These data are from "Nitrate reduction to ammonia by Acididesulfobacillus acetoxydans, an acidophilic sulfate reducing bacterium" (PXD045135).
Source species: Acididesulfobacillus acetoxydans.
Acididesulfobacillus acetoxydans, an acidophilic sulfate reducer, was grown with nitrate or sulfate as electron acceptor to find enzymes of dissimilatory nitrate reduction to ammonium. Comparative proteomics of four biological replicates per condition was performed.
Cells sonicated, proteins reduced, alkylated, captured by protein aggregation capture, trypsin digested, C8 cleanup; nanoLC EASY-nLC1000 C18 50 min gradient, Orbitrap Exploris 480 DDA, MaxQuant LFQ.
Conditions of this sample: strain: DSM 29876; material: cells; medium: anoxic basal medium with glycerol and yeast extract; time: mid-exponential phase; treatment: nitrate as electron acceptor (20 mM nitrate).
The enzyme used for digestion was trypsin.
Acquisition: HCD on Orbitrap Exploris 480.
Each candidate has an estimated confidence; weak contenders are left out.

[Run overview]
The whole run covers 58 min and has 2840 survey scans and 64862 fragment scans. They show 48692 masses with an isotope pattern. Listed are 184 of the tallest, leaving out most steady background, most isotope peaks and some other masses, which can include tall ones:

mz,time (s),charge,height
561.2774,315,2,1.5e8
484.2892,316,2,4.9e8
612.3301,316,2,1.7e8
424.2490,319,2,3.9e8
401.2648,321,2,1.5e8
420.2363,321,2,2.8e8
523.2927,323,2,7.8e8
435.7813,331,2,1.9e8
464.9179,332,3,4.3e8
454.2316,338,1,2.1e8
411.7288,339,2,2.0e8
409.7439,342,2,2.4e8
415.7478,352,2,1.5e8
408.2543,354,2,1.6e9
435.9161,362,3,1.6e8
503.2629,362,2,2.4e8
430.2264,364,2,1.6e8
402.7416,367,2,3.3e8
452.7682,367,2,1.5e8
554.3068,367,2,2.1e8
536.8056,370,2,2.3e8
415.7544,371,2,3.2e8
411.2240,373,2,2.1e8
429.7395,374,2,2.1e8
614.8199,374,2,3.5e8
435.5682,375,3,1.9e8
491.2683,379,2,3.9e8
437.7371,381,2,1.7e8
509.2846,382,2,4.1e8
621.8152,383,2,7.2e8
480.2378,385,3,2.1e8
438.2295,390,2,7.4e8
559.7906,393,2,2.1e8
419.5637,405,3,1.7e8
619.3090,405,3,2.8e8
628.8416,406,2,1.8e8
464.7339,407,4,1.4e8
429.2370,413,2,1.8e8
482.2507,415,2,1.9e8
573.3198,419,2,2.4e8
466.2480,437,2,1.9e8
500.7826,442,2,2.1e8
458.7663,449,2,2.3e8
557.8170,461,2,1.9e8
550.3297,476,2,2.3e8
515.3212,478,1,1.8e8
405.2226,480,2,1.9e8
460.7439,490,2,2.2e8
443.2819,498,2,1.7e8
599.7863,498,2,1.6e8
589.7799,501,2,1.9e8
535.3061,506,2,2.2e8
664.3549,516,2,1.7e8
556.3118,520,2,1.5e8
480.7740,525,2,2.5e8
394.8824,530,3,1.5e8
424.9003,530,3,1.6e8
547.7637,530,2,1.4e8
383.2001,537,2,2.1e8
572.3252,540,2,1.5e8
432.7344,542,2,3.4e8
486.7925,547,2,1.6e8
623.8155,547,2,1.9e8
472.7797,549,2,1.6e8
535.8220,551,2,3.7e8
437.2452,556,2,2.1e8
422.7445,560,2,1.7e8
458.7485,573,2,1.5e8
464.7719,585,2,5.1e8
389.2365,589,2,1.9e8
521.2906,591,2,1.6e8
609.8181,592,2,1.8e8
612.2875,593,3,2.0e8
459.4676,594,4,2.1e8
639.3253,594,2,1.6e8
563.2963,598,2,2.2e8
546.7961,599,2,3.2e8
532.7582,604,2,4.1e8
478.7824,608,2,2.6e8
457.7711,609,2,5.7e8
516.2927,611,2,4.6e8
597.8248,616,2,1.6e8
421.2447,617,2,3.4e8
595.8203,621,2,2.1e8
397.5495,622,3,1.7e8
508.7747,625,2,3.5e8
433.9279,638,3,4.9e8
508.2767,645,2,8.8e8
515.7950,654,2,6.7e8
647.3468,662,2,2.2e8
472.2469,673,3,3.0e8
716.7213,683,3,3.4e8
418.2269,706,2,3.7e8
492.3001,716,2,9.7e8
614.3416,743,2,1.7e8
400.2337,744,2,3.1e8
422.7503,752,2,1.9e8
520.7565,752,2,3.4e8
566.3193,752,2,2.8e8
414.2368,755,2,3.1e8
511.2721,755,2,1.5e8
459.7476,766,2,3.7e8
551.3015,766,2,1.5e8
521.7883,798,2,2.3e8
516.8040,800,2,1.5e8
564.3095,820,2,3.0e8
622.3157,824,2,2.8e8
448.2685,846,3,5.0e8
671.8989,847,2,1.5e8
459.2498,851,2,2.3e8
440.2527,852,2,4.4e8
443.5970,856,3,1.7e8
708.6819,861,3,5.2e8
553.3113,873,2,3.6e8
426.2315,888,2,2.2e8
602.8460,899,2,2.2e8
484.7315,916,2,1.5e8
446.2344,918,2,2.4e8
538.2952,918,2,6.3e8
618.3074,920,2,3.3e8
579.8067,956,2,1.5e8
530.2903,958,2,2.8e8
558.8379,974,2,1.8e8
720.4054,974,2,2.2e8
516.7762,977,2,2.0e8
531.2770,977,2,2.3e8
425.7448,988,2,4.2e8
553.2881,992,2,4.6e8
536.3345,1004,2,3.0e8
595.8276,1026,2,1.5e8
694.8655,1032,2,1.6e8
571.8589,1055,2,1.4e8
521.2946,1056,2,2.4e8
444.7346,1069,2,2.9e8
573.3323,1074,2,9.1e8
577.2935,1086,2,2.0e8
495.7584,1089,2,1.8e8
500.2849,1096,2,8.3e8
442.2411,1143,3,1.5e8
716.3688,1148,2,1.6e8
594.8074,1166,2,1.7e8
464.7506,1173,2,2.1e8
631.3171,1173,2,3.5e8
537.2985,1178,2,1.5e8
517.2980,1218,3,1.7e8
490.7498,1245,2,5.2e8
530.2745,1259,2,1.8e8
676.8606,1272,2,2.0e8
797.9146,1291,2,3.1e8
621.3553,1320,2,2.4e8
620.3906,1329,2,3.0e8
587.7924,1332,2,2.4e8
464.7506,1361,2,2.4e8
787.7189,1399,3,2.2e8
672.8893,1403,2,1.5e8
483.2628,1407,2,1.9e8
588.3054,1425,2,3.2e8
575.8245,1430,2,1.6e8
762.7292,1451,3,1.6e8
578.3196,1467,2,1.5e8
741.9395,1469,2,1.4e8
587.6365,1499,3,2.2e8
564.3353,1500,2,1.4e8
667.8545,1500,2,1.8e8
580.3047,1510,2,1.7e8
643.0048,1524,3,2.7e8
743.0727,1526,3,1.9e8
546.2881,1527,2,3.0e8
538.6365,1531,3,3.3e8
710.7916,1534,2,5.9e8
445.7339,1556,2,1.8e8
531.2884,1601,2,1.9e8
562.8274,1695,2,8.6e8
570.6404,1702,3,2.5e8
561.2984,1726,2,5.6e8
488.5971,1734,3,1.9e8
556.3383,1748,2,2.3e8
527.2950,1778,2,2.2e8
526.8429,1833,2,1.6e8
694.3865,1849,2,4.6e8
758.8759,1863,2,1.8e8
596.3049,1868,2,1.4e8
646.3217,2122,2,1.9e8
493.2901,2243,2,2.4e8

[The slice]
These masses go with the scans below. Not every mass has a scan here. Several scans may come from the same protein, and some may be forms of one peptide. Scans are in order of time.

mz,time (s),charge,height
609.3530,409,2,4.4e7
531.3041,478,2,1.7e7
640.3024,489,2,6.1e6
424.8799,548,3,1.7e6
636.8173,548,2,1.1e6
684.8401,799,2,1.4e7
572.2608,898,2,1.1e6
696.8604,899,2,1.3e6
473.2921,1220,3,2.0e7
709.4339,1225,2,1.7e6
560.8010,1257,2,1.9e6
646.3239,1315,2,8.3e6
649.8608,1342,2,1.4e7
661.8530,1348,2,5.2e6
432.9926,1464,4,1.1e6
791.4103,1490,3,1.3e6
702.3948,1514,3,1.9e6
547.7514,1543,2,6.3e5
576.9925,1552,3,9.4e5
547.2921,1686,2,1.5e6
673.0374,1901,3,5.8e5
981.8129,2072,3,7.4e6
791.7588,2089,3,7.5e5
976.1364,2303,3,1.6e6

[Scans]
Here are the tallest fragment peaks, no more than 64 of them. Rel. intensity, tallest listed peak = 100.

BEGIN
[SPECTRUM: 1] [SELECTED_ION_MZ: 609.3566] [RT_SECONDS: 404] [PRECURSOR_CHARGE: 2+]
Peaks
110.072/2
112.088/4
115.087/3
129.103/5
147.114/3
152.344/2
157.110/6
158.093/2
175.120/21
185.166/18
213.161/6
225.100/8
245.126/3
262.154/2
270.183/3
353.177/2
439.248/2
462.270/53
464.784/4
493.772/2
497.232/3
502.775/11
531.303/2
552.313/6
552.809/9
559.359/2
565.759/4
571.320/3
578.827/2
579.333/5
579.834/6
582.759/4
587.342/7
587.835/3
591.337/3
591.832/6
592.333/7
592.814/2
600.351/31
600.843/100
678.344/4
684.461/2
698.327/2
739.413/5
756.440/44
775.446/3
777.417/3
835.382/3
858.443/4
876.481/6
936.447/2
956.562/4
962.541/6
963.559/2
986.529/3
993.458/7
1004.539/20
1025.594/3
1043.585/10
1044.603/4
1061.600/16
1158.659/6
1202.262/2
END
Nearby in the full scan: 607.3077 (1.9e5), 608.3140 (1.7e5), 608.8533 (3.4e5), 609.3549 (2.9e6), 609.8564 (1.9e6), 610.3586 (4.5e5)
Possible peptides:
  RVGKVTDSLSR, 99%
Identified fragments: 112.088 -> imm(R-NH3) | 157.110 -> y1-H2O | 158.093 -> y1-NH3 | 175.120 -> y1 | 245.126 -> y2-NH3 | 262.154 -> y2 | 462.270 -> y4 | 531.303 -> y10 2+ | 600.351 -> precursor-H2O 2+ | 600.843 -> precursor-NH3 2+ | 678.344 -> y6 | 739.413 -> b7-NH3 | 756.440 -> b7 | 777.417 -> y7 | 956.562 -> b9 | 962.541 -> y9 | 1025.594 -> b10-H2O | 1043.585 -> b10 | 1061.600 -> y10
Probably co-isolated: IVGATTDKNGLK [z=2] - 147.114 -> y1 | 213.161 -> b2 | 270.183 -> b3 | 559.359 -> y5 | 876.481 -> y8 | 1004.539 -> y10

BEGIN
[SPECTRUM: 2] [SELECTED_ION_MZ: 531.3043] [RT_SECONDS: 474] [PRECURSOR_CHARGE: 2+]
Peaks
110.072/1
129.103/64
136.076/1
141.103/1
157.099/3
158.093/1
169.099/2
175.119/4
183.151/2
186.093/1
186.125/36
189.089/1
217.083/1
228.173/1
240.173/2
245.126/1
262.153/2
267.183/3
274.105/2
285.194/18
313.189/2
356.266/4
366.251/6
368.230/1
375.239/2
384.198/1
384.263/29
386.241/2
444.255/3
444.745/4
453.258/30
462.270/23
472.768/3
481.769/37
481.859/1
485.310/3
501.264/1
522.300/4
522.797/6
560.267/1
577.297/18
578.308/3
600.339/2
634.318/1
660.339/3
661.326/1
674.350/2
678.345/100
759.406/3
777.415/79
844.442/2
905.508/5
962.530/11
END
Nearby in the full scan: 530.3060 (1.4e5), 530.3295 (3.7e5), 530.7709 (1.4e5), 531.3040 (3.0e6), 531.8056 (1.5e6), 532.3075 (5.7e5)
Against scan 1, this peptide measures about 156.10 Da lighter. The peaks in common include scan 1's y1, y2, y4, y6, y7 and y9. Moved by the same mass, divided by the ion's charge: that scan's b7 to 600.339 (b6 here), y10 to 905.508 (y8 here), y10 2+ to 453.258 (y8 2+ here).
Possible peptides:
  VGKVTDSLSR, 99%
Identified fragments: 129.103 -> a2 | 157.099 -> b2 | 158.093 -> y1-NH3 | 175.119 -> y1 | 186.125 -> int GK | 189.089 -> int TD-CO | 217.083 -> int TD | 228.173 -> int KV | 245.126 -> y2-NH3 | 262.153 -> y2 | 267.183 -> b3-H2O | 285.194 -> b3 | 356.266 -> a4 | 366.251 -> b4-H2O | 375.239 -> y3 | 384.263 -> b4 | 386.241 -> int GKVT | 444.255 -> y4-H2O | 444.745 -> y8-NH3 2+ | 453.258 -> y8 2+ | 462.270 -> y4 | 472.768 -> y9-H2O 2+ | 481.769 -> y9 2+ | 485.310 -> b5 | 522.300 -> precursor-H2O 2+ | 522.797 -> precursor-H2O 2+ iso1 | 560.267 -> y5-NH3 | 577.297 -> y5 | 600.339 -> b6 | 660.339 -> y6-H2O | 661.326 -> y6-NH3 | 678.345 -> y6 | 759.406 -> y7-H2O | 777.415 -> y7 | 905.508 -> y8 | 962.530 -> y9

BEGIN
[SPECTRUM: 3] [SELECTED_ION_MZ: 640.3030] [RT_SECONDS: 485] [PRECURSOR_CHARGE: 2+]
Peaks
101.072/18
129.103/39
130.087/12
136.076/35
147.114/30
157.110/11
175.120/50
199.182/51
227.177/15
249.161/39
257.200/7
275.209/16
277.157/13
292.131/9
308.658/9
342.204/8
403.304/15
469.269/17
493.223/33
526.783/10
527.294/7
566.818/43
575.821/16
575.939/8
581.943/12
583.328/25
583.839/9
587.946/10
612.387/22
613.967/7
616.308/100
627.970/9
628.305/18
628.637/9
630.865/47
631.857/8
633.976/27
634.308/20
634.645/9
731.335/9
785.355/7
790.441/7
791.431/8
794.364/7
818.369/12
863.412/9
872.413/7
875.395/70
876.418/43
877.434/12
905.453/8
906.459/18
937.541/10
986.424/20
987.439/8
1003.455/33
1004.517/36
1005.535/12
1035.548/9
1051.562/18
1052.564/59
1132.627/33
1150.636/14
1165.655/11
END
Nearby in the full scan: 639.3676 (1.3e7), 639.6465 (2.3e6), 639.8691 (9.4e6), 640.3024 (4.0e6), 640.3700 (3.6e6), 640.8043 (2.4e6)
Possible peptides:
  LYQGSDPSQER, 99%
Identified fragments: 101.072 -> imm(Q) | 136.076 -> imm(Y) | 157.110 -> y1-H2O | 175.120 -> y1 | 249.161 -> a2 | 277.157 -> b2 | 308.658 -> y5 2+ | 493.223 -> y9-H2O 2+ | 616.308 -> y5 | 731.335 -> y6 | 818.369 -> y7 | 875.395 -> y8 | 986.424 -> y9-NH3 | 1003.455 -> y9

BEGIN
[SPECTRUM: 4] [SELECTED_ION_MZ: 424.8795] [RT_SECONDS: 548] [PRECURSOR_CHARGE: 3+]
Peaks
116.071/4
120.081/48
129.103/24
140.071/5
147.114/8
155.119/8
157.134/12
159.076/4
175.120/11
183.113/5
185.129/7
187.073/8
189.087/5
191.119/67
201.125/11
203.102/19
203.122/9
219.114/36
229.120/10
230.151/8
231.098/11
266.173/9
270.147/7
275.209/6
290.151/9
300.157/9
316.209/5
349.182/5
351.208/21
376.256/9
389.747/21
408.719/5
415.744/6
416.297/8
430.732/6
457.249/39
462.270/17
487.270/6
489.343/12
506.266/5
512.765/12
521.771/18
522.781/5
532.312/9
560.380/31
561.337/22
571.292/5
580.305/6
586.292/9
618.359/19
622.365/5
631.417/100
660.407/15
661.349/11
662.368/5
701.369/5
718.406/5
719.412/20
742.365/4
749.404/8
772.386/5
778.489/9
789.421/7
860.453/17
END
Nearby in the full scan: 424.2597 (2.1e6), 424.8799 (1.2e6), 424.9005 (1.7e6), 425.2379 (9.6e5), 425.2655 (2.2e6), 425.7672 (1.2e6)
Possible peptides:
  TEEPDLGEARR, 99%
Identified fragments: 175.120 -> y1 | 203.102 -> a2 | 231.098 -> b2 | 351.208 -> y6 2+ | 408.719 -> y7 2+ | 457.249 -> y8 2+ | 512.765 -> y9-H2O 2+ | 521.771 -> y9 2+ | 586.292 -> y10 2+
Probably co-isolated: AFAALTKK [z=2] - 147.114 -> y1 | 219.114 -> b2 | 275.209 -> y2 | 290.151 -> b3 | 376.256 -> y3 | 489.343 -> y4 | 560.380 -> y5 | 631.417 -> y6 | 778.489 -> y7

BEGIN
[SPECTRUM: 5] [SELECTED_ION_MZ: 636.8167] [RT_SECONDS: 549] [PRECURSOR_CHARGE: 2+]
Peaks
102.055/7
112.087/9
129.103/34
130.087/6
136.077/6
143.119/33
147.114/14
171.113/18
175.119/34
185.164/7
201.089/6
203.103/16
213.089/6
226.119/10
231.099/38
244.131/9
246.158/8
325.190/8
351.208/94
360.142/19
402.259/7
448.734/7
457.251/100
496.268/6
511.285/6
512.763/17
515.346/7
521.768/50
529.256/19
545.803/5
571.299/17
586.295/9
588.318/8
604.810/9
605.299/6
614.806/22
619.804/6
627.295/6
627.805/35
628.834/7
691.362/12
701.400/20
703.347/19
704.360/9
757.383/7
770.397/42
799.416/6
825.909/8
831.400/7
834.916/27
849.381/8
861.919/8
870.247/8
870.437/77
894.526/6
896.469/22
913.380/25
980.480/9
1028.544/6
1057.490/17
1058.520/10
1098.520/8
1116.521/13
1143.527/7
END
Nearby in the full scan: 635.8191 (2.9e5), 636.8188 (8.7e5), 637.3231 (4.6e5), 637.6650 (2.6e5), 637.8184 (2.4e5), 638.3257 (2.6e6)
The same neutral mass as scan 4, at another charge and at about the same time. Recurring here: scan 4's b2, y1, y6 2+, y8 2+, y9 2+ and y10 2+.
Possible peptides:
  TEEPDLGEARR, 99%
Identified fragments: 102.055 -> imm(E) | 112.087 -> imm(R-NH3) | 143.119 -> int LG-CO | 171.113 -> int LG | 175.119 -> y1 | 201.089 -> int EA | 203.103 -> a2 | 213.089 -> b2-H2O | 231.099 -> b2 | 351.208 -> y6 2+ | 360.142 -> b3 | 402.259 -> y3 | 448.734 -> y8-NH3 2+ | 457.251 -> y8 2+ | 512.763 -> y9-H2O 2+ | 521.768 -> y9 2+ | 571.299 -> y5-NH3 | 586.295 -> y10 2+ | 588.318 -> y5 | 627.805 -> precursor-H2O 2+ | 701.400 -> y6 | 799.416 -> y7-NH3 | 896.469 -> y8-NH3 | 1098.520 -> b10

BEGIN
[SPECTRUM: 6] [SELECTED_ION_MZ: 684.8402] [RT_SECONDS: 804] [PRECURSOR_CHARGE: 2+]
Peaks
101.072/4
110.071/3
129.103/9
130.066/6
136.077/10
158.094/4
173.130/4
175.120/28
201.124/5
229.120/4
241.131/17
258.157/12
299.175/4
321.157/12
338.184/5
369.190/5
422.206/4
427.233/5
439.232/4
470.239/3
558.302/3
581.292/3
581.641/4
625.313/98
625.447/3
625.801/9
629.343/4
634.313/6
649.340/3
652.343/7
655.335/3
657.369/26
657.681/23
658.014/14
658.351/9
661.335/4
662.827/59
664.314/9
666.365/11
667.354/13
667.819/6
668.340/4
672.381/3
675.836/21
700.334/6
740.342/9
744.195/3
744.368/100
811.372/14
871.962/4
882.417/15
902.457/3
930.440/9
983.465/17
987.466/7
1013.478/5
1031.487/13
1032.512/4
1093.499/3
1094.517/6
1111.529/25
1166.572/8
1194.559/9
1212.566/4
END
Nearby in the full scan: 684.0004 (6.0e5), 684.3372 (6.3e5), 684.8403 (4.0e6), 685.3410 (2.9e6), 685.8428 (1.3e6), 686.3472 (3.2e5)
Possible peptides:
  TRQTAADWTYR, 99%
Identified fragments: 101.072 -> imm(Q) | 136.077 -> imm(Y) | 158.094 -> y1-NH3 | 175.120 -> y1 | 241.131 -> b2-NH3 | 258.157 -> b2 | 321.157 -> y2-NH3 | 338.184 -> y2 | 369.190 -> b3-NH3 | 422.206 -> y3-NH3 | 439.232 -> y3 | 470.239 -> b4-NH3 | 558.302 -> b5 | 625.313 -> y4 | 625.801 -> y10-NH3 2+ | 629.343 -> b6 | 634.313 -> y10 2+ | 675.836 -> precursor-H2O 2+ | 740.342 -> y5 | 744.368 -> b7 | 811.372 -> y6 | 882.417 -> y7 | 902.457 -> a8 | 930.440 -> b8 | 983.465 -> y8 | 1013.478 -> b9-H2O | 1031.487 -> b9 | 1093.499 -> y9-H2O | 1111.529 -> y9 | 1166.572 -> a10 | 1194.559 -> b10

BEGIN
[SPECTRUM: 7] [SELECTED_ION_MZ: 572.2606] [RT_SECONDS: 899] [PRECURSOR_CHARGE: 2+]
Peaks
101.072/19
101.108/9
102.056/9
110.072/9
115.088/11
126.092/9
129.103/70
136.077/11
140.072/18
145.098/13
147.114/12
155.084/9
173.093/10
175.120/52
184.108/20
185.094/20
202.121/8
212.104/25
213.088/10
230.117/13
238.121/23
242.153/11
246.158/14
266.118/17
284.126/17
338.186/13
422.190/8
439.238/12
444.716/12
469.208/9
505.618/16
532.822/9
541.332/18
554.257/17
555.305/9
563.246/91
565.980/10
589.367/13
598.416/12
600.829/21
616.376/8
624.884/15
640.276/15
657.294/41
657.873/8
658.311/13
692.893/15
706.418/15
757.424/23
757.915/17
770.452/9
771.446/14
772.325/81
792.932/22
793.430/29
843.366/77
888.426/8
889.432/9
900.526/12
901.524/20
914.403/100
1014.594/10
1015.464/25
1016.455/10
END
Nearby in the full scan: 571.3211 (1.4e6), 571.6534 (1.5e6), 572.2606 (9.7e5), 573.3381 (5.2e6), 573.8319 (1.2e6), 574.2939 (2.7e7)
Relative to scan 6, the neutral mass is about 225.16 Da lighter. Shared peaks include that scan's y1, y2 and y3.
Possible peptides:
  QTAADW(diox)TYR, 90%
Identified fragments: 101.072 -> a1 | 136.077 -> imm(Y) | 145.098 -> int TA-CO | 155.084 -> int TA-H2O | 173.093 -> int TA | 175.120 -> y1 | 202.121 -> a2 | 212.104 -> b2-H2O | 213.088 -> b2-NH3 | 230.117 -> b2 | 284.126 -> b3-NH3 | 338.186 -> y2 | 422.190 -> y6 2+ | 439.238 -> y3 | 469.208 -> b5-H2O | 563.246 -> precursor-H2O 2+ | 640.276 -> y4-NH3 | 657.294 -> y4 | 772.325 -> y5 | 843.366 -> y6 | 914.403 -> y7 | 1015.464 -> y8

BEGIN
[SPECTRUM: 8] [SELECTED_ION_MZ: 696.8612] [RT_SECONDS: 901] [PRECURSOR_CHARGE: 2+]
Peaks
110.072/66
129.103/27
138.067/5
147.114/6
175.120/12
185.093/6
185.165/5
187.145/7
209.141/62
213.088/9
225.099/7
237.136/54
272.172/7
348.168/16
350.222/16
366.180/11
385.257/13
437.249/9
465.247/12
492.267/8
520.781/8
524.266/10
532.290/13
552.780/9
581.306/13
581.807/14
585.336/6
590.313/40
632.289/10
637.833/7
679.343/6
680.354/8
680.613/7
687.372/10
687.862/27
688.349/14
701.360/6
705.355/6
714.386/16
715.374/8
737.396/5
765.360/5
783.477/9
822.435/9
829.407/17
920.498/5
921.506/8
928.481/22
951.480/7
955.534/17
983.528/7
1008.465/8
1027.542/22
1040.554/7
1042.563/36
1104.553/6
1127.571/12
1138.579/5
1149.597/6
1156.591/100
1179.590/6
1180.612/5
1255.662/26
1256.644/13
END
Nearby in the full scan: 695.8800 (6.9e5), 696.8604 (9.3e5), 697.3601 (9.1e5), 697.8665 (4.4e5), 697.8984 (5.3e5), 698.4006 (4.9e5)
Possible peptides:
  HVEVVDEAEPLR, 99%
Identified fragments: 110.072 -> imm(H) | 175.120 -> y1 | 209.141 -> a2 | 237.136 -> b2 | 348.168 -> b3-H2O | 366.180 -> b3 | 385.257 -> y3 | 465.247 -> b4 | 585.336 -> y5 | 679.343 -> b6 | 687.862 -> precursor-H2O 2+ | 688.349 -> precursor-NH3 2+ | 714.386 -> y6 | 829.407 -> y7 | 928.481 -> y8 | 1008.465 -> b9 | 1027.542 -> y9 | 1138.579 -> y10-H2O | 1156.591 -> y10 | 1255.662 -> y11
Probably co-isolated: LVHSGDTSPLLPR [z=2] - 272.172 -> y2 | 350.222 -> b3 | 437.249 -> b4 | 783.477 -> y7 | 1042.563 -> y10

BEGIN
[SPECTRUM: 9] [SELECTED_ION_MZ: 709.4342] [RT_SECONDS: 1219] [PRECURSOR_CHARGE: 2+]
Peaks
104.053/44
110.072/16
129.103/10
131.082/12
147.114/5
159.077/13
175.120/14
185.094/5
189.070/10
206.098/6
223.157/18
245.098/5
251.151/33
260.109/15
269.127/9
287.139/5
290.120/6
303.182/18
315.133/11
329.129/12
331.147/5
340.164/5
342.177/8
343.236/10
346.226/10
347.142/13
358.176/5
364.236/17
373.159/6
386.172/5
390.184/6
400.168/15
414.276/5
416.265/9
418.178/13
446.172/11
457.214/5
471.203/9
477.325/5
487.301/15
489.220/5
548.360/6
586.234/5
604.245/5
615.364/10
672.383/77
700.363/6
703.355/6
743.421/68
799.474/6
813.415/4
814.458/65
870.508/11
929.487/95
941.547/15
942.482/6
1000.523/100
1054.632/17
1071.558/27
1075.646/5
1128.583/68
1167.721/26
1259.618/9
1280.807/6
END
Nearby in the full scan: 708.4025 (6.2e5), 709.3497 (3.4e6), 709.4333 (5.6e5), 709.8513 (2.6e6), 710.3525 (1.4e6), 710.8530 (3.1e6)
Possible peptides:
  HLIIAAGGTGLAPVK, 99%
Identified fragments: 110.072 -> imm(H) | 129.103 -> y1-H2O | 147.114 -> y1 | 223.157 -> a2 | 251.151 -> b2 | 343.236 -> y3 | 346.226 -> b3-H2O | 364.236 -> b3 | 414.276 -> y4 | 477.325 -> b4 | 548.360 -> b5 | 799.474 -> y9 | 870.508 -> y10 | 941.547 -> y11 | 1054.632 -> y12 | 1075.646 -> b12 | 1167.721 -> y13 | 1280.807 -> y14
Probably co-isolated: SAMGAADAAGQALGAR [z=2] - 159.077 -> b2 | 175.120 -> y1 | 290.120 -> b3 | 303.182 -> y3 | 347.142 -> b4 | 416.265 -> y4 | 418.178 -> b5 | 487.301 -> y5 | 489.220 -> b6 | 604.245 -> b7 | 615.364 -> y6 | 672.383 -> y7 | 743.421 -> y8 | 814.458 -> y9 | 929.487 -> y10 | 1000.523 -> y11 | 1071.558 -> y12 | 1128.583 -> y13 | 1259.618 -> y14

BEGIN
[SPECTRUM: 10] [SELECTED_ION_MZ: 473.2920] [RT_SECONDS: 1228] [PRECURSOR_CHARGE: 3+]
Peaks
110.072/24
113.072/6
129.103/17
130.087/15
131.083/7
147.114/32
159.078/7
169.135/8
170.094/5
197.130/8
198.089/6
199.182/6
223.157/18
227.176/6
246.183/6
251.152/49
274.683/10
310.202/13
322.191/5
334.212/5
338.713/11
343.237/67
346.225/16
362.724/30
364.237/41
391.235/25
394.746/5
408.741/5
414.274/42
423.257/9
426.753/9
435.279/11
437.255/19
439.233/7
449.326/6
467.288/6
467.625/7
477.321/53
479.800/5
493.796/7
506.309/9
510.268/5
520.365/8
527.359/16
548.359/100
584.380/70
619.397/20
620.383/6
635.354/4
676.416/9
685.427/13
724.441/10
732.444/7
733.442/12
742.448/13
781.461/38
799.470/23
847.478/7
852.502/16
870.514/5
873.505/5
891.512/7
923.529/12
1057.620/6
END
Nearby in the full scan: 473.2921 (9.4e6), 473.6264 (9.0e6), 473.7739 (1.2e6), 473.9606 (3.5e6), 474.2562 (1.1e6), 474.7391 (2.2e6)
Same neutral mass as scan 9, in a different charge state and at about the same time. The peaks in common include that scan's b3, b4, b5, y1, y3, y4, y9 and y10.
Possible peptides:
  HLIIAAGGTGLAPVK, 99%
Identified fragments: 110.072 -> imm(H) | 129.103 -> y1-H2O | 130.087 -> y1-NH3 | 131.083 -> int GT-CO | 147.114 -> y1 | 159.078 -> int GT | 169.135 -> int PV-CO | 197.130 -> int PV | 199.182 -> int LI-CO | 223.157 -> a2 | 227.176 -> int LI | 246.183 -> y2 | 251.152 -> b2 | 274.683 -> b5 2+ | 310.202 -> b6 2+ | 334.212 -> y7-H2O 2+ | 338.713 -> b7 2+ | 343.237 -> y3 | 346.225 -> b3-H2O | 362.724 -> y8-H2O 2+ | 364.237 -> b3 | 391.235 -> y9-H2O 2+ | 408.741 -> b9-H2O 2+ | 414.274 -> y4 | 426.753 -> y10-H2O 2+ | 437.255 -> b10-H2O 2+ | 449.326 -> a4 | 467.288 -> precursor-H2O 3+ | 467.625 -> precursor-H2O 3+ iso1 | 477.321 -> b4 | 493.796 -> b11-H2O 2+ | 520.365 -> a5 | 527.359 -> y5 | 548.359 -> b5 | 584.380 -> y6 | 619.397 -> b6 | 676.416 -> b7 | 685.427 -> y7 | 724.441 -> y8-H2O | 733.442 -> b8 | 742.448 -> y8 | 781.461 -> y9-H2O | 799.470 -> y9 | 852.502 -> y10-H2O | 870.514 -> y10 | 873.505 -> b10-H2O | 891.512 -> b10 | 923.529 -> y11-H2O | 1057.620 -> b12-H2O

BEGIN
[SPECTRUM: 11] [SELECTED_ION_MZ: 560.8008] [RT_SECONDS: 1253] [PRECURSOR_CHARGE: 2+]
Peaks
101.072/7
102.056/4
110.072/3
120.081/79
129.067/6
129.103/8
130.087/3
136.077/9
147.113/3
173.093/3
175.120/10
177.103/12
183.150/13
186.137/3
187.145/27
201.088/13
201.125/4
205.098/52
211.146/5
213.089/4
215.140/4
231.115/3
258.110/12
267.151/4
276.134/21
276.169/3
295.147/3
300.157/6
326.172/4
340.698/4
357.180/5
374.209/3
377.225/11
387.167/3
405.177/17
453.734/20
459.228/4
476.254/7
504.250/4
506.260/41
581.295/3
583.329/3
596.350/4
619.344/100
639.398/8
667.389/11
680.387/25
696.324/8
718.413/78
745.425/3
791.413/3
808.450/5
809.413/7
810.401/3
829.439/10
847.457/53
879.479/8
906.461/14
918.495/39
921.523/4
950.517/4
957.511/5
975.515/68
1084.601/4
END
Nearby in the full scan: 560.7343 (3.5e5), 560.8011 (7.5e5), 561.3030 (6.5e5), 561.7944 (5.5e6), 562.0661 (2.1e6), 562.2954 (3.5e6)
Possible peptides:
  TLPLDYAAEK, 90%
Identified fragments: 102.056 -> imm(E) | 129.103 -> y1-H2O | 130.087 -> y1-NH3 | 136.077 -> imm(Y) | 147.113 -> y1 | 187.145 -> a2 | 215.140 -> b2 | 453.734 -> y8 2+ | 581.295 -> y5 | 696.324 -> y6 | 809.413 -> y7 | 906.461 -> y8
Probably co-isolated: FGAEVLETTR [z=2] - 175.120 -> y1 | 205.098 -> b2 | 276.134 -> b3 | 276.169 -> y2 | 405.177 -> b4 | 504.250 -> b5 | 506.260 -> y4 | 619.344 -> y5 | 718.413 -> y6 | 847.457 -> y7 | 918.495 -> y8 | 975.515 -> y9

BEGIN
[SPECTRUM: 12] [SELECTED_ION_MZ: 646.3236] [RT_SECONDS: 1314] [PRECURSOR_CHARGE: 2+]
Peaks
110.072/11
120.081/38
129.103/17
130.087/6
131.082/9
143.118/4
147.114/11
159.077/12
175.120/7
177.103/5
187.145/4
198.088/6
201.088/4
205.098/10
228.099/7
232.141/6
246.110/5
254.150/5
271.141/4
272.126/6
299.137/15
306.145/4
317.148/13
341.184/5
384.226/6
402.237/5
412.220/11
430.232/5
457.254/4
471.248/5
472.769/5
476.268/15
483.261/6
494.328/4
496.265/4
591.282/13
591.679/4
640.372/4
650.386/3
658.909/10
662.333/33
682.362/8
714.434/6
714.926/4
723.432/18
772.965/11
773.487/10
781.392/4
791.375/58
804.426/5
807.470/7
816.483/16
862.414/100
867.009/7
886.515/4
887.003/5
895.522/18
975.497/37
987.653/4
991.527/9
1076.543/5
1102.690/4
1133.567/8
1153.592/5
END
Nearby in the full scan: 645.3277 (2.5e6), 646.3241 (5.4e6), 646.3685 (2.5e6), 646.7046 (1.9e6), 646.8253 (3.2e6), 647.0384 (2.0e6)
Possible peptides:
  ASGTLAEADMLGR, 99%
Identified fragments: 131.082 -> a2 | 159.077 -> b2 | 175.120 -> y1 | 198.088 -> b3-H2O | 201.088 -> int AE | 228.099 -> int SGT-H2O | 232.141 -> y2 | 246.110 -> int SGT | 272.126 -> int AEA | 299.137 -> b4-H2O | 317.148 -> b4 | 402.237 -> a5 | 412.220 -> b5-H2O | 430.232 -> b5 | 476.268 -> y4 | 483.261 -> b6-H2O | 662.333 -> y6 | 791.375 -> y7 | 862.414 -> y8 | 975.497 -> y9 | 1076.543 -> y10 | 1133.567 -> y11

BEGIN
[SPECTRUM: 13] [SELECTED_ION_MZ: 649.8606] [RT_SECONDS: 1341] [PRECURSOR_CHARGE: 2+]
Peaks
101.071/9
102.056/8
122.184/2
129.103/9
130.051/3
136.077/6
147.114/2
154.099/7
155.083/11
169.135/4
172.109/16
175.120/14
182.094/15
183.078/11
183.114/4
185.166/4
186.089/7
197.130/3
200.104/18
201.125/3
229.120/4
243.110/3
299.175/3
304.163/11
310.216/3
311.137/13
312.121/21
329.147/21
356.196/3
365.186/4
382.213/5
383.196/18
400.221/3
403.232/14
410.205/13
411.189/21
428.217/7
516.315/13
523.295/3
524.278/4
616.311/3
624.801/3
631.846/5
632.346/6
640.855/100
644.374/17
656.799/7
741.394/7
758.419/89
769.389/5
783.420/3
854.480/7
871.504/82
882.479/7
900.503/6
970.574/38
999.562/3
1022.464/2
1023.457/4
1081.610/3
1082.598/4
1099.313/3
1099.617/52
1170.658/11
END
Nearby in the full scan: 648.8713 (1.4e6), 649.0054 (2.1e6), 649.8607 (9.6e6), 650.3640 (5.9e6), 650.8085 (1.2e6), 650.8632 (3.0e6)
Possible peptides:
  QAEVINQLVER, 99%
Identified fragments: 101.071 -> a1 | 102.056 -> imm(E) | 172.109 -> a2 | 175.120 -> y1 | 182.094 -> b2-H2O | 183.078 -> b2-NH3 | 200.104 -> b2 | 201.125 -> int EV-CO | 229.120 -> int EV | 243.110 -> int NQ | 304.163 -> y2 | 311.137 -> b3-H2O | 312.121 -> b3-NH3 | 329.147 -> b3 | 356.196 -> int INQ | 400.221 -> a4 | 403.232 -> y3 | 410.205 -> b4-H2O | 411.189 -> b4-NH3 | 428.217 -> b4 | 516.315 -> y4 | 523.295 -> b5-H2O | 524.278 -> b5-NH3 | 640.855 -> precursor-H2O 2+ | 644.374 -> y5 | 741.394 -> y6-NH3 | 758.419 -> y6 | 854.480 -> y7-NH3 | 871.504 -> y7 | 970.574 -> y8 | 1081.610 -> y9-H2O | 1082.598 -> y9-NH3 | 1099.617 -> y9 | 1170.658 -> y10

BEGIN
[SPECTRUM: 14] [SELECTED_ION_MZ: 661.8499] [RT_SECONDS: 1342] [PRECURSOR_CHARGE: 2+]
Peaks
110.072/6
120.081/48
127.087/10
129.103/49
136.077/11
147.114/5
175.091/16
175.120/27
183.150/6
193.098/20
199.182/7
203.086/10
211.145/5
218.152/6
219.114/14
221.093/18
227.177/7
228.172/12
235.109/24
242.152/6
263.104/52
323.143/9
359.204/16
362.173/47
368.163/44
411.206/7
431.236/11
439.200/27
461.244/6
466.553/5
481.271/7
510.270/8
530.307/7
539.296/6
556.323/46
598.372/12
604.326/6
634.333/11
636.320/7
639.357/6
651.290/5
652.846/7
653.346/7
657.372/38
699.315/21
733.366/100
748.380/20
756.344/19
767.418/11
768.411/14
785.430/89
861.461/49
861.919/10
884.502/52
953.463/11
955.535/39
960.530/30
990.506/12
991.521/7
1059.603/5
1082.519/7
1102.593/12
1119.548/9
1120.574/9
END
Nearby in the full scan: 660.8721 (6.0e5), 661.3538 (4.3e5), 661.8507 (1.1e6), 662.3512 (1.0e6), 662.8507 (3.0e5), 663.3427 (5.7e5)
Possible peptides:
  GYFAVQTPQGVR, 99%
Identified fragments: 120.081 -> imm(F) | 136.077 -> imm(Y) | 175.120 -> y1 | 193.098 -> a2 | 219.114 -> int FA | 221.093 -> b2 | 368.163 -> b3 | 411.206 -> a4 | 439.200 -> b4 | 539.296 -> y5-NH3 | 556.323 -> y5 | 639.357 -> y6-H2O | 652.846 -> precursor-H2O 2+ | 653.346 -> precursor-H2O 2+ iso1 | 657.372 -> y6 | 767.418 -> y7-H2O | 768.411 -> y7-NH3 | 785.430 -> y7 | 884.502 -> y8 | 955.535 -> y9

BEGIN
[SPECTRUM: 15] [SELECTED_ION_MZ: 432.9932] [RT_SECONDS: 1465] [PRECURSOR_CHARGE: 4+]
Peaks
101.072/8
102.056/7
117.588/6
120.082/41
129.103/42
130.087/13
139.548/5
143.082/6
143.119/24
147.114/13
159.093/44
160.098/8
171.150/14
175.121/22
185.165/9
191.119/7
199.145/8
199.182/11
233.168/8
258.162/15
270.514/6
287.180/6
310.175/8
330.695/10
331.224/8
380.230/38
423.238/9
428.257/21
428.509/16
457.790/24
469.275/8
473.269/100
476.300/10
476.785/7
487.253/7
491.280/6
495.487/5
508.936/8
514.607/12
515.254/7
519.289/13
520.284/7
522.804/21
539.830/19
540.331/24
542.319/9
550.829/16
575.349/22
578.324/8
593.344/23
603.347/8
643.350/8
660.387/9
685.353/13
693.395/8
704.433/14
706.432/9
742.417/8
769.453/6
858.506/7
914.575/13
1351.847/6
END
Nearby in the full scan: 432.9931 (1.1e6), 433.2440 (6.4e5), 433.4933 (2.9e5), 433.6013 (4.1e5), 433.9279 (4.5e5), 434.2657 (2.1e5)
Possible peptides:
  GLKEEQVWVSLERR, 99%
Identified fragments: 101.072 -> imm(Q) | 102.056 -> imm(E) | 143.119 -> a2 | 159.093 -> imm(W) | 160.098 -> imm(W) iso1 | 175.121 -> y1 | 287.180 -> y4 2+ | 330.695 -> y5 2+ | 331.224 -> y2 | 380.230 -> y6 2+ | 428.257 -> b4 | 473.269 -> y7 2+ | 520.284 -> y12 3+ | 522.804 -> y8 2+ | 578.324 -> y9-NH3 2+ | 643.350 -> y5-NH3 | 660.387 -> y5 | 685.353 -> b6 | 742.417 -> y6-NH3

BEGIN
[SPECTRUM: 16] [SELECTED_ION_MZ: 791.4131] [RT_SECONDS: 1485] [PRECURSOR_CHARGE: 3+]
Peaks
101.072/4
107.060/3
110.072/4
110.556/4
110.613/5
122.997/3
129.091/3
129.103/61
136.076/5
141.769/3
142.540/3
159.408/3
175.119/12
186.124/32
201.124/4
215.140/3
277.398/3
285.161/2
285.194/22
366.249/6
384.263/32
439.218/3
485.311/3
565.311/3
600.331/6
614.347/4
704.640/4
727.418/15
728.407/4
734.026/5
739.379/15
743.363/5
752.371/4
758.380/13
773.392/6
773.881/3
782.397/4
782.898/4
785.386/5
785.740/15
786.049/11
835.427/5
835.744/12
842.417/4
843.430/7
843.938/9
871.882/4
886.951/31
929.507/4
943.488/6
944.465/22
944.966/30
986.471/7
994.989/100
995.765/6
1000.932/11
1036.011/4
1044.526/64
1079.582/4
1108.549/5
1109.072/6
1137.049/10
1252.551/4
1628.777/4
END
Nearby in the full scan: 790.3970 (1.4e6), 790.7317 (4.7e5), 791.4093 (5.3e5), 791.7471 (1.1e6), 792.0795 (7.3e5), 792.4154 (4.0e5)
Compared with scan 2, this peptide measures about 1310.62 Da heavier. Shared peaks include scan 2's b3, b4, b5, b6 and y1.
Possible peptides:
  VGKVTDSLSRQEETDYLYLR, 99%
Identified fragments: 101.072 -> imm(Q) | 129.103 -> a2 | 136.076 -> imm(Y) | 175.119 -> y1 | 186.124 -> int GK | 201.124 -> int VT | 285.194 -> b3 | 366.249 -> b4-H2O | 384.263 -> b4 | 485.311 -> b5 | 600.331 -> b6 | 727.418 -> y5 | 739.379 -> y18 3+ | 785.740 -> precursor-NH3 3+ | 843.430 -> y13 2+ | 843.938 -> y13 2+ iso1 | 886.951 -> y14 2+ | 943.488 -> y7 | 944.465 -> y15 2+ | 944.966 -> y15 2+ iso1 | 986.471 -> y16-NH3 2+ | 994.989 -> y16 2+ | 1036.011 -> y17-NH3 2+ | 1044.526 -> y17 2+ | 1628.777 -> b15-NH3

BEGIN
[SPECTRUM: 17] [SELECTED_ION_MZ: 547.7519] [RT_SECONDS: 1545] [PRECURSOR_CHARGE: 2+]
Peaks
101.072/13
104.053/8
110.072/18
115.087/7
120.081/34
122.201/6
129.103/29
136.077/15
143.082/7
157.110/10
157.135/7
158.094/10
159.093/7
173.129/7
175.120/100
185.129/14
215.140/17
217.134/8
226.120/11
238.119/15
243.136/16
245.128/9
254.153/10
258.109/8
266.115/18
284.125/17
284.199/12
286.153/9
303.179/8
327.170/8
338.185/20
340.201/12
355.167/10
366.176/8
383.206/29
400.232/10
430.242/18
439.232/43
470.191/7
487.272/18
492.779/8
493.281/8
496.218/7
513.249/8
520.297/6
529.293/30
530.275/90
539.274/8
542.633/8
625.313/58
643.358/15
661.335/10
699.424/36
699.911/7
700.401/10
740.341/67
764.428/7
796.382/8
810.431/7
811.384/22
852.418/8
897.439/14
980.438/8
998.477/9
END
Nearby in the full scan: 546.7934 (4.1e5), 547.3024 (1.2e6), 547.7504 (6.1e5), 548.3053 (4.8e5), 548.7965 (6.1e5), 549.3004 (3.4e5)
Against scan 7, the neutral mass is about 49.02 Da lighter. The peaks in common include scan 7's y1, y2 and y3.
Possible peptides:
  (pyro)-QTAADWTYR, 99%
Identified fragments: 101.072 -> imm(Q) | 136.077 -> imm(Y) | 157.110 -> y1-H2O | 158.094 -> y1-NH3 | 159.093 -> imm(W) | 175.120 -> y1 | 258.109 -> int AAD | 266.115 -> b3-H2O | 284.125 -> b3 | 327.170 -> a4 | 338.185 -> y2 | 355.167 -> b4 | 439.232 -> y3 | 470.191 -> b5 | 625.313 -> y4 | 740.341 -> y5 | 811.384 -> y6

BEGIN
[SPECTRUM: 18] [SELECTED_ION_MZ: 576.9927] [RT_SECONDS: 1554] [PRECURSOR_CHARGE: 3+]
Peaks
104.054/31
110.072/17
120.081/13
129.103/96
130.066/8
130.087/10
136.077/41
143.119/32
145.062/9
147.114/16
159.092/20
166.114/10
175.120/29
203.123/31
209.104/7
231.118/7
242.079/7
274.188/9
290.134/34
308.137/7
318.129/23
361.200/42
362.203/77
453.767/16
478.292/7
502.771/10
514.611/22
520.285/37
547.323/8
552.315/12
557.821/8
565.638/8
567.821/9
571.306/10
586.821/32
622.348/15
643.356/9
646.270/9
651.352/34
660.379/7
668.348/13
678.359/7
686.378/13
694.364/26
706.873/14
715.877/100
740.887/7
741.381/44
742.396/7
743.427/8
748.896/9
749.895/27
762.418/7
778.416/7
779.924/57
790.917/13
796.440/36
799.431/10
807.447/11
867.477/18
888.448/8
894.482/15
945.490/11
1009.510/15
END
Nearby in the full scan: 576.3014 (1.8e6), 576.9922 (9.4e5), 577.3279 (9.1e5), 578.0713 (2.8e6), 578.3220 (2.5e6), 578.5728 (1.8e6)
Same neutral mass as scan 15, at another charge. Shared peaks include scan 15's y1, y5 and y12 3+.
Possible peptides:
  GLKEEQVWVSLERR, 90%
Identified fragments: 143.119 -> a2 | 159.092 -> imm(W) | 166.114 -> y2 2+ | 175.120 -> y1 | 520.285 -> y12 3+ | 571.306 -> precursor-NH3 3+ | 643.356 -> y5-NH3 | 651.352 -> y10 2+ | 660.379 -> y5 | 706.873 -> y11-H2O 2+ | 715.877 -> y11 2+ | 779.924 -> y12 2+
Probably co-isolated: GSDSIM(ox)WTLK [z=2] - 145.062 -> b2 | 147.114 -> y1 | 547.323 -> y4 | 694.364 -> y5 | 807.447 -> y6 | 894.482 -> y7 | 1009.510 -> y8

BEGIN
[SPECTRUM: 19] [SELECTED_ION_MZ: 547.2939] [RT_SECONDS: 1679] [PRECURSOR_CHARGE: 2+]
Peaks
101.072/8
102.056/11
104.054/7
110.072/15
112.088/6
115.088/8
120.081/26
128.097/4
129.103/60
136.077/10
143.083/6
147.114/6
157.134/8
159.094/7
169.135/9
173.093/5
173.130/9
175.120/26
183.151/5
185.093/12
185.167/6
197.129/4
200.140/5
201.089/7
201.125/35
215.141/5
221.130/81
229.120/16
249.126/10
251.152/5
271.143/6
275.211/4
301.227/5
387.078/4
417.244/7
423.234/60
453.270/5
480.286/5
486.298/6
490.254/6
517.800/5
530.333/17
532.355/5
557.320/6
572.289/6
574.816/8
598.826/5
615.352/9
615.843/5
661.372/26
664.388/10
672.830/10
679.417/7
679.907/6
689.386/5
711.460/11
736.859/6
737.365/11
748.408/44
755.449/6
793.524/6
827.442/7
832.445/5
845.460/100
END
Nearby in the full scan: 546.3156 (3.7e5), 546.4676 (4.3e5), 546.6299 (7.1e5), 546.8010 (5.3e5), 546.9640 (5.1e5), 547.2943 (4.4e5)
Possible peptides:
  TFPSMLIER, 99%
Identified fragments: 102.056 -> imm(E) | 104.054 -> imm(M) | 112.088 -> imm(R-NH3) | 120.081 -> imm(F) | 175.120 -> y1 | 185.093 -> int PS | 221.130 -> a2 | 249.126 -> b2 | 417.244 -> y3 | 423.234 -> y7 2+ | 530.333 -> y4 | 661.372 -> y5 | 748.408 -> y6 | 827.442 -> y7-H2O | 845.460 -> y7

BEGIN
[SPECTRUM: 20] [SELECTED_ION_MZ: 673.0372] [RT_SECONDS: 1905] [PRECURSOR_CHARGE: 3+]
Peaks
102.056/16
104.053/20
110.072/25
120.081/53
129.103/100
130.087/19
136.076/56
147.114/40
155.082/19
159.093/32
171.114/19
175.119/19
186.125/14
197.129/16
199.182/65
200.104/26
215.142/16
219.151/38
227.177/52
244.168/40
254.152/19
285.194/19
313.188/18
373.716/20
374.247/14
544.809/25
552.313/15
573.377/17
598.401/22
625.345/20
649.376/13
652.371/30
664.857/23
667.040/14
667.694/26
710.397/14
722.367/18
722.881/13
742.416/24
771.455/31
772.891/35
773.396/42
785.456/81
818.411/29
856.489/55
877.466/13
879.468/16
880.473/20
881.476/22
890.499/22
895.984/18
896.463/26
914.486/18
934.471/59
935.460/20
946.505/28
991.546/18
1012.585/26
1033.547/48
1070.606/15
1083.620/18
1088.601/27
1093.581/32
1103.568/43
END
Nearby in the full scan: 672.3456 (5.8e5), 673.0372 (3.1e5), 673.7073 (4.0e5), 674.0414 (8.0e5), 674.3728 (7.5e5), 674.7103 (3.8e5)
Possible peptides:
  LLFVTDGGMNIAPDLGQKK, 99%
Identified fragments: 104.053 -> imm(M) | 120.081 -> imm(F) | 129.103 -> y1-H2O | 130.087 -> y1-NH3 | 147.114 -> y1 | 199.182 -> a2 | 227.177 -> b2 | 374.247 -> b3 | 573.377 -> y5 | 664.857 -> y13 2+ | 667.040 -> precursor-H2O 3+ | 722.367 -> y14 2+ | 772.891 -> y15 2+ | 773.396 -> y15 2+ iso1 | 785.456 -> y7 | 856.489 -> y8 | 934.471 -> b9 | 1083.620 -> y10

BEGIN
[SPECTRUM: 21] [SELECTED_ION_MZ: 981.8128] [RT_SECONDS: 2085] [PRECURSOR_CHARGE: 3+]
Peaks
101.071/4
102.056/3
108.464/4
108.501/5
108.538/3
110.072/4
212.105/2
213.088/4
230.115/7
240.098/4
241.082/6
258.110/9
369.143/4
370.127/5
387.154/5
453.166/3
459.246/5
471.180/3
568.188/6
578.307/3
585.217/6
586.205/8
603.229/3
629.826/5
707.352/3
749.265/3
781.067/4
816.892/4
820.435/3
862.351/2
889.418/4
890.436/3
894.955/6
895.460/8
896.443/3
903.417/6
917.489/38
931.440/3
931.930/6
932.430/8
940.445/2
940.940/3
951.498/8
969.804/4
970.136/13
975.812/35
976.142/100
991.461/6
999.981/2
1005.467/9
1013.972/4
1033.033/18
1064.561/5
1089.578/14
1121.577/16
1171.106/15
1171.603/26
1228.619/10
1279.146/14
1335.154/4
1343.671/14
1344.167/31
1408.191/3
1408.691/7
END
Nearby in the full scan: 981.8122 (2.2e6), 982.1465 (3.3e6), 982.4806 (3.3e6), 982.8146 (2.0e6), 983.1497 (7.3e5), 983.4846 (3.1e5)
Possible peptides:
  QEETDYLYLRGPYGHGFPLEQFAGR, 99%
Identified fragments: 101.071 -> a1 | 102.056 -> imm(E) | 110.072 -> imm(H) | 230.115 -> a2 | 240.098 -> b2-H2O | 241.082 -> b2-NH3 | 258.110 -> b2 | 369.143 -> b3-H2O | 370.127 -> b3-NH3 | 387.154 -> b3 | 459.246 -> y8 2+ | 471.180 -> b4-NH3 | 578.307 -> y5 | 585.217 -> b5-H2O | 586.205 -> b5-NH3 | 603.229 -> b5 | 629.826 -> y11 2+ | 707.352 -> y6 | 749.265 -> b6-NH3 | 820.435 -> y7 | 862.351 -> b7-NH3 | 894.955 -> y16 2+ | 895.460 -> y16 2+ iso1 | 903.417 -> b15-NH3 2+ | 917.489 -> y8 | 931.440 -> b16-H2O 2+ | 931.930 -> b16-NH3 2+ | 932.430 -> b16-NH3 2+ iso1 | 940.445 -> b16 2+ | 940.940 -> b16 2+ iso1 | 951.498 -> y17 2+ | 975.812 -> precursor-H2O 3+ | 976.142 -> precursor-NH3 3+ | 1005.467 -> b17-NH3 2+ | 1013.972 -> b17 2+ | 1033.033 -> y18 2+ | 1064.561 -> y9 | 1089.578 -> y19 2+ | 1121.577 -> y10 | 1171.106 -> y20 2+ | 1171.603 -> y20 2+ iso1 | 1228.619 -> y21 2+ | 1279.146 -> y22 2+ | 1335.154 -> y23-NH3 2+ | 1343.671 -> y23 2+ | 1344.167 -> y23 2+ iso1 | 1408.191 -> y24 2+ | 1408.691 -> y24 2+ iso1

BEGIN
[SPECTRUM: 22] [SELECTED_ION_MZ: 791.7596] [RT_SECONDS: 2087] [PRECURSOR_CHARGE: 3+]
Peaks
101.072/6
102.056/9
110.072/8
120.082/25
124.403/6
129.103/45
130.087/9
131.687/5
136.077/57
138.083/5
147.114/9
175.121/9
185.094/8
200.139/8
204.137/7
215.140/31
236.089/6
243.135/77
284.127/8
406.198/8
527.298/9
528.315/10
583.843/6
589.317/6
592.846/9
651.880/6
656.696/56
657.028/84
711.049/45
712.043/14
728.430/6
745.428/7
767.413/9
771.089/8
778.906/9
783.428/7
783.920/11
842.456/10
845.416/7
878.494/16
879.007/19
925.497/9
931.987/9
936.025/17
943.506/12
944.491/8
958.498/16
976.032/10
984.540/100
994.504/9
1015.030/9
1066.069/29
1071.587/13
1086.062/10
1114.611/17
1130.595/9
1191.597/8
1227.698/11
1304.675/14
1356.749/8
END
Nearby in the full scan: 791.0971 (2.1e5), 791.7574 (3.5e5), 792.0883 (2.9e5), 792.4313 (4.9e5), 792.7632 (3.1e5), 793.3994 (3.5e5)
Possible peptides:
  LEYPDASLKELGEMLRPQVGK, 99%
Identified fragments: 101.072 -> imm(Q) | 102.056 -> imm(E) | 129.103 -> y1-H2O | 130.087 -> y1-NH3 | 136.077 -> imm(Y) | 147.114 -> y1 | 204.137 -> y2 | 215.140 -> a2 | 243.135 -> b2 | 284.127 -> int PDA | 406.198 -> b3 | 528.315 -> y5 | 656.696 -> y18 3+ | 657.028 -> y18 3+ iso1 | 711.049 -> y19 3+ | 845.416 -> b15 2+ | 878.494 -> y16 2+ | 936.025 -> y17 2+ | 976.032 -> y18-NH3 2+ | 984.540 -> y18 2+ | 1066.069 -> y19 2+ | 1114.611 -> y10 | 1130.595 -> y20 2+ | 1227.698 -> y11 | 1356.749 -> y12

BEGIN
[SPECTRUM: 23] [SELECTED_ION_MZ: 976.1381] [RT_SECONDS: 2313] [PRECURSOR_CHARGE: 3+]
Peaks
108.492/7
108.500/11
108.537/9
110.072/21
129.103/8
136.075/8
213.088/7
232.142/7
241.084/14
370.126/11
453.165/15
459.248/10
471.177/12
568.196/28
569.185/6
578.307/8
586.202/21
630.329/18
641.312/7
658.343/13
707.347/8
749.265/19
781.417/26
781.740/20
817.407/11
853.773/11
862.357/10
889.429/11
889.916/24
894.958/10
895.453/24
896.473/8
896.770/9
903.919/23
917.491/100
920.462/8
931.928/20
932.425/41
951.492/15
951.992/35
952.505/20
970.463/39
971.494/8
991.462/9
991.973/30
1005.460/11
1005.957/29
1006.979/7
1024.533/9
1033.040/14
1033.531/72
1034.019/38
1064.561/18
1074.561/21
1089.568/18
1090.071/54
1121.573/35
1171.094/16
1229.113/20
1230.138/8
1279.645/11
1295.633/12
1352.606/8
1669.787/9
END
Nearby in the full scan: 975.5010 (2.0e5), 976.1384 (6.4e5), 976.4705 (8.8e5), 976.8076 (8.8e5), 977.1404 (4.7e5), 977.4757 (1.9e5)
Against scan 21, the neutral mass is about 17.02 Da lighter. The peaks in common include scan 21's y8 2+, y9, y10, y16 2+, y17 2+, y18 2+, y19 2+ and y20 2+. Shifted by that mass, divided by the ion's charge: scan 21's b2 to 241.084, b3 to 370.126, b5 to 586.202, b16 2+ to 931.928, b17 2+ to 1005.460.
Possible peptides:
  (pyro)-QEETDYLYLRGPYGHGFPLEQFAGR, 99%
Identified fragments: 110.072 -> imm(H) | 136.075 -> imm(Y) | 213.088 -> a2 | 232.142 -> y2 | 241.084 -> b2 | 370.126 -> b3 | 453.165 -> b4-H2O | 459.248 -> y8 2+ | 471.177 -> b4 | 568.196 -> b5-H2O | 569.185 -> b5-NH3 | 578.307 -> y5 | 586.202 -> b5 | 658.343 -> y12 2+ | 707.347 -> y6 | 749.265 -> b6 | 862.357 -> b7 | 894.958 -> y16 2+ | 917.491 -> y8 | 931.928 -> b16 2+ | 932.425 -> b16 2+ iso1 | 951.492 -> y17 2+ | 970.463 -> precursor-NH3 3+ | 1005.460 -> b17 2+ | 1024.533 -> y18-NH3 2+ | 1033.040 -> y18 2+ | 1064.561 -> y9 | 1089.568 -> y19 2+ | 1121.573 -> y10 | 1171.094 -> y20 2+

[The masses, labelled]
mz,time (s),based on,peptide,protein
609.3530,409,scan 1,RVGKVTDSLSR,"Cytochrome-c3 hydrogenase, gamma subunit (A0A8S0VYM7)"
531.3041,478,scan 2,VGKVTDSLSR,"Cytochrome-c3 hydrogenase, gamma subunit (A0A8S0VYM7)"
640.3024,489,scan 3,LYQGSDPSQER,Acid phosphatase/vanadium-dependent haloperoxidase related protein (A0A8S0Y3I8)
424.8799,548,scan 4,TEEPDLGEARR,Protein involved in formate dehydrogenase formation (A0A8S0X642)
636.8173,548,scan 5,TEEPDLGEARR,Protein involved in formate dehydrogenase formation (A0A8S0X642)
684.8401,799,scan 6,TRQTAADWTYR,"Cytochrome-c3 hydrogenase, gamma subunit (A0A8S0VYM7)"
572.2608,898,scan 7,QTAADW(diox)TYR,"Cytochrome-c3 hydrogenase, gamma subunit (A0A8S0VYM7)"
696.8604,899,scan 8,HVEVVDEAEPLR,Phosphate acetyltransferase (A0A8S0WEB2)
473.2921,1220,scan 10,HLIIAAGGTGLAPVK,"Cytochrome-c3 hydrogenase, gamma subunit (A0A8S0VYM7)"
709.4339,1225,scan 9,HLIIAAGGTGLAPVK,"Cytochrome-c3 hydrogenase, gamma subunit (A0A8S0VYM7)"
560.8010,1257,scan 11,TLPLDYAAEK,Protein involved in formate dehydrogenase formation (A0A8S0X642)
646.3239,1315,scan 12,ASGTLAEADMLGR,Protein involved in formate dehydrogenase formation (A0A8S0X642)
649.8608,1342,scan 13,QAEVINQLVER,Acid phosphatase/vanadium-dependent haloperoxidase related protein (A0A8S0Y3I8)
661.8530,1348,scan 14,GYFAVQTPQGVR,Flagella basal body rod protein (A0A8S0WHV4)
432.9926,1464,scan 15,GLKEEQVWVSLERR,"Cytochrome-c3 hydrogenase, gamma subunit (A0A8S0VYM7)"
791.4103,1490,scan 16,VGKVTDSLSRQEETDYLYLR,"Cytochrome-c3 hydrogenase, gamma subunit (A0A8S0VYM7)"
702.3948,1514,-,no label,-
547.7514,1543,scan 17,(pyro)-QTAADWTYR,"Cytochrome-c3 hydrogenase, gamma subunit (A0A8S0VYM7)"
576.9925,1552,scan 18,GLKEEQVWVSLERR,"Cytochrome-c3 hydrogenase, gamma subunit (A0A8S0VYM7)"
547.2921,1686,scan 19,TFPSMLIER,Flagella basal body rod protein (A0A8S0WHV4)
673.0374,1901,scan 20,LLFVTDGGMNIAPDLGQKK,Phosphate acetyltransferase (A0A8S0WEB2)
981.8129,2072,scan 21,QEETDYLYLRGPYGHGFPLEQFAGR,"Cytochrome-c3 hydrogenase, gamma subunit (A0A8S0VYM7)"
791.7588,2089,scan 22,LEYPDASLKELGEMLRPQVGK,whiA
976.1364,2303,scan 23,(pyro)-QEETDYLYLRGPYGHGFPLEQFAGR,"Cytochrome-c3 hydrogenase, gamma subunit (A0A8S0VYM7)"

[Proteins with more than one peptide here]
- Scans 1, 2, 6, 7, 9, 10, 15, 16, 17, 18, 21 and 23: 8 peptides of Cytochrome-c3 hydrogenase, gamma subunit (DEACI_4026, A0A8S0VYM7). These scans cover residues 17-27, 68-118 and 250-263 of its 298 residues.
- Scans 3 and 13: 2 peptides of Acid phosphatase/vanadium-dependent haloperoxidase related protein (DEACI_2517, A0A8S0Y3I8). These scans cover residues 97-118 of its 144 residues.
- Scans 4, 5, 11 and 12: 3 peptides of Protein involved in formate dehydrogenase formation (DEACI_2863, A0A8S0X642). These scans cover residues 26-36, 126-138 and 262-271 of its 283 residues.
- Scans 8 and 20: 2 peptides of Phosphate acetyltransferase (DEACI_0618, A0A8S0WEB2). These scans cover residues 68-79 and 137-155 of its 309 residues.
- Scans 14 and 19: 2 peptides of Flagella basal body rod protein (DEACI_0244, A0A8S0WHV4). These scans cover residues 43-51 and 96-107 of its 244 residues.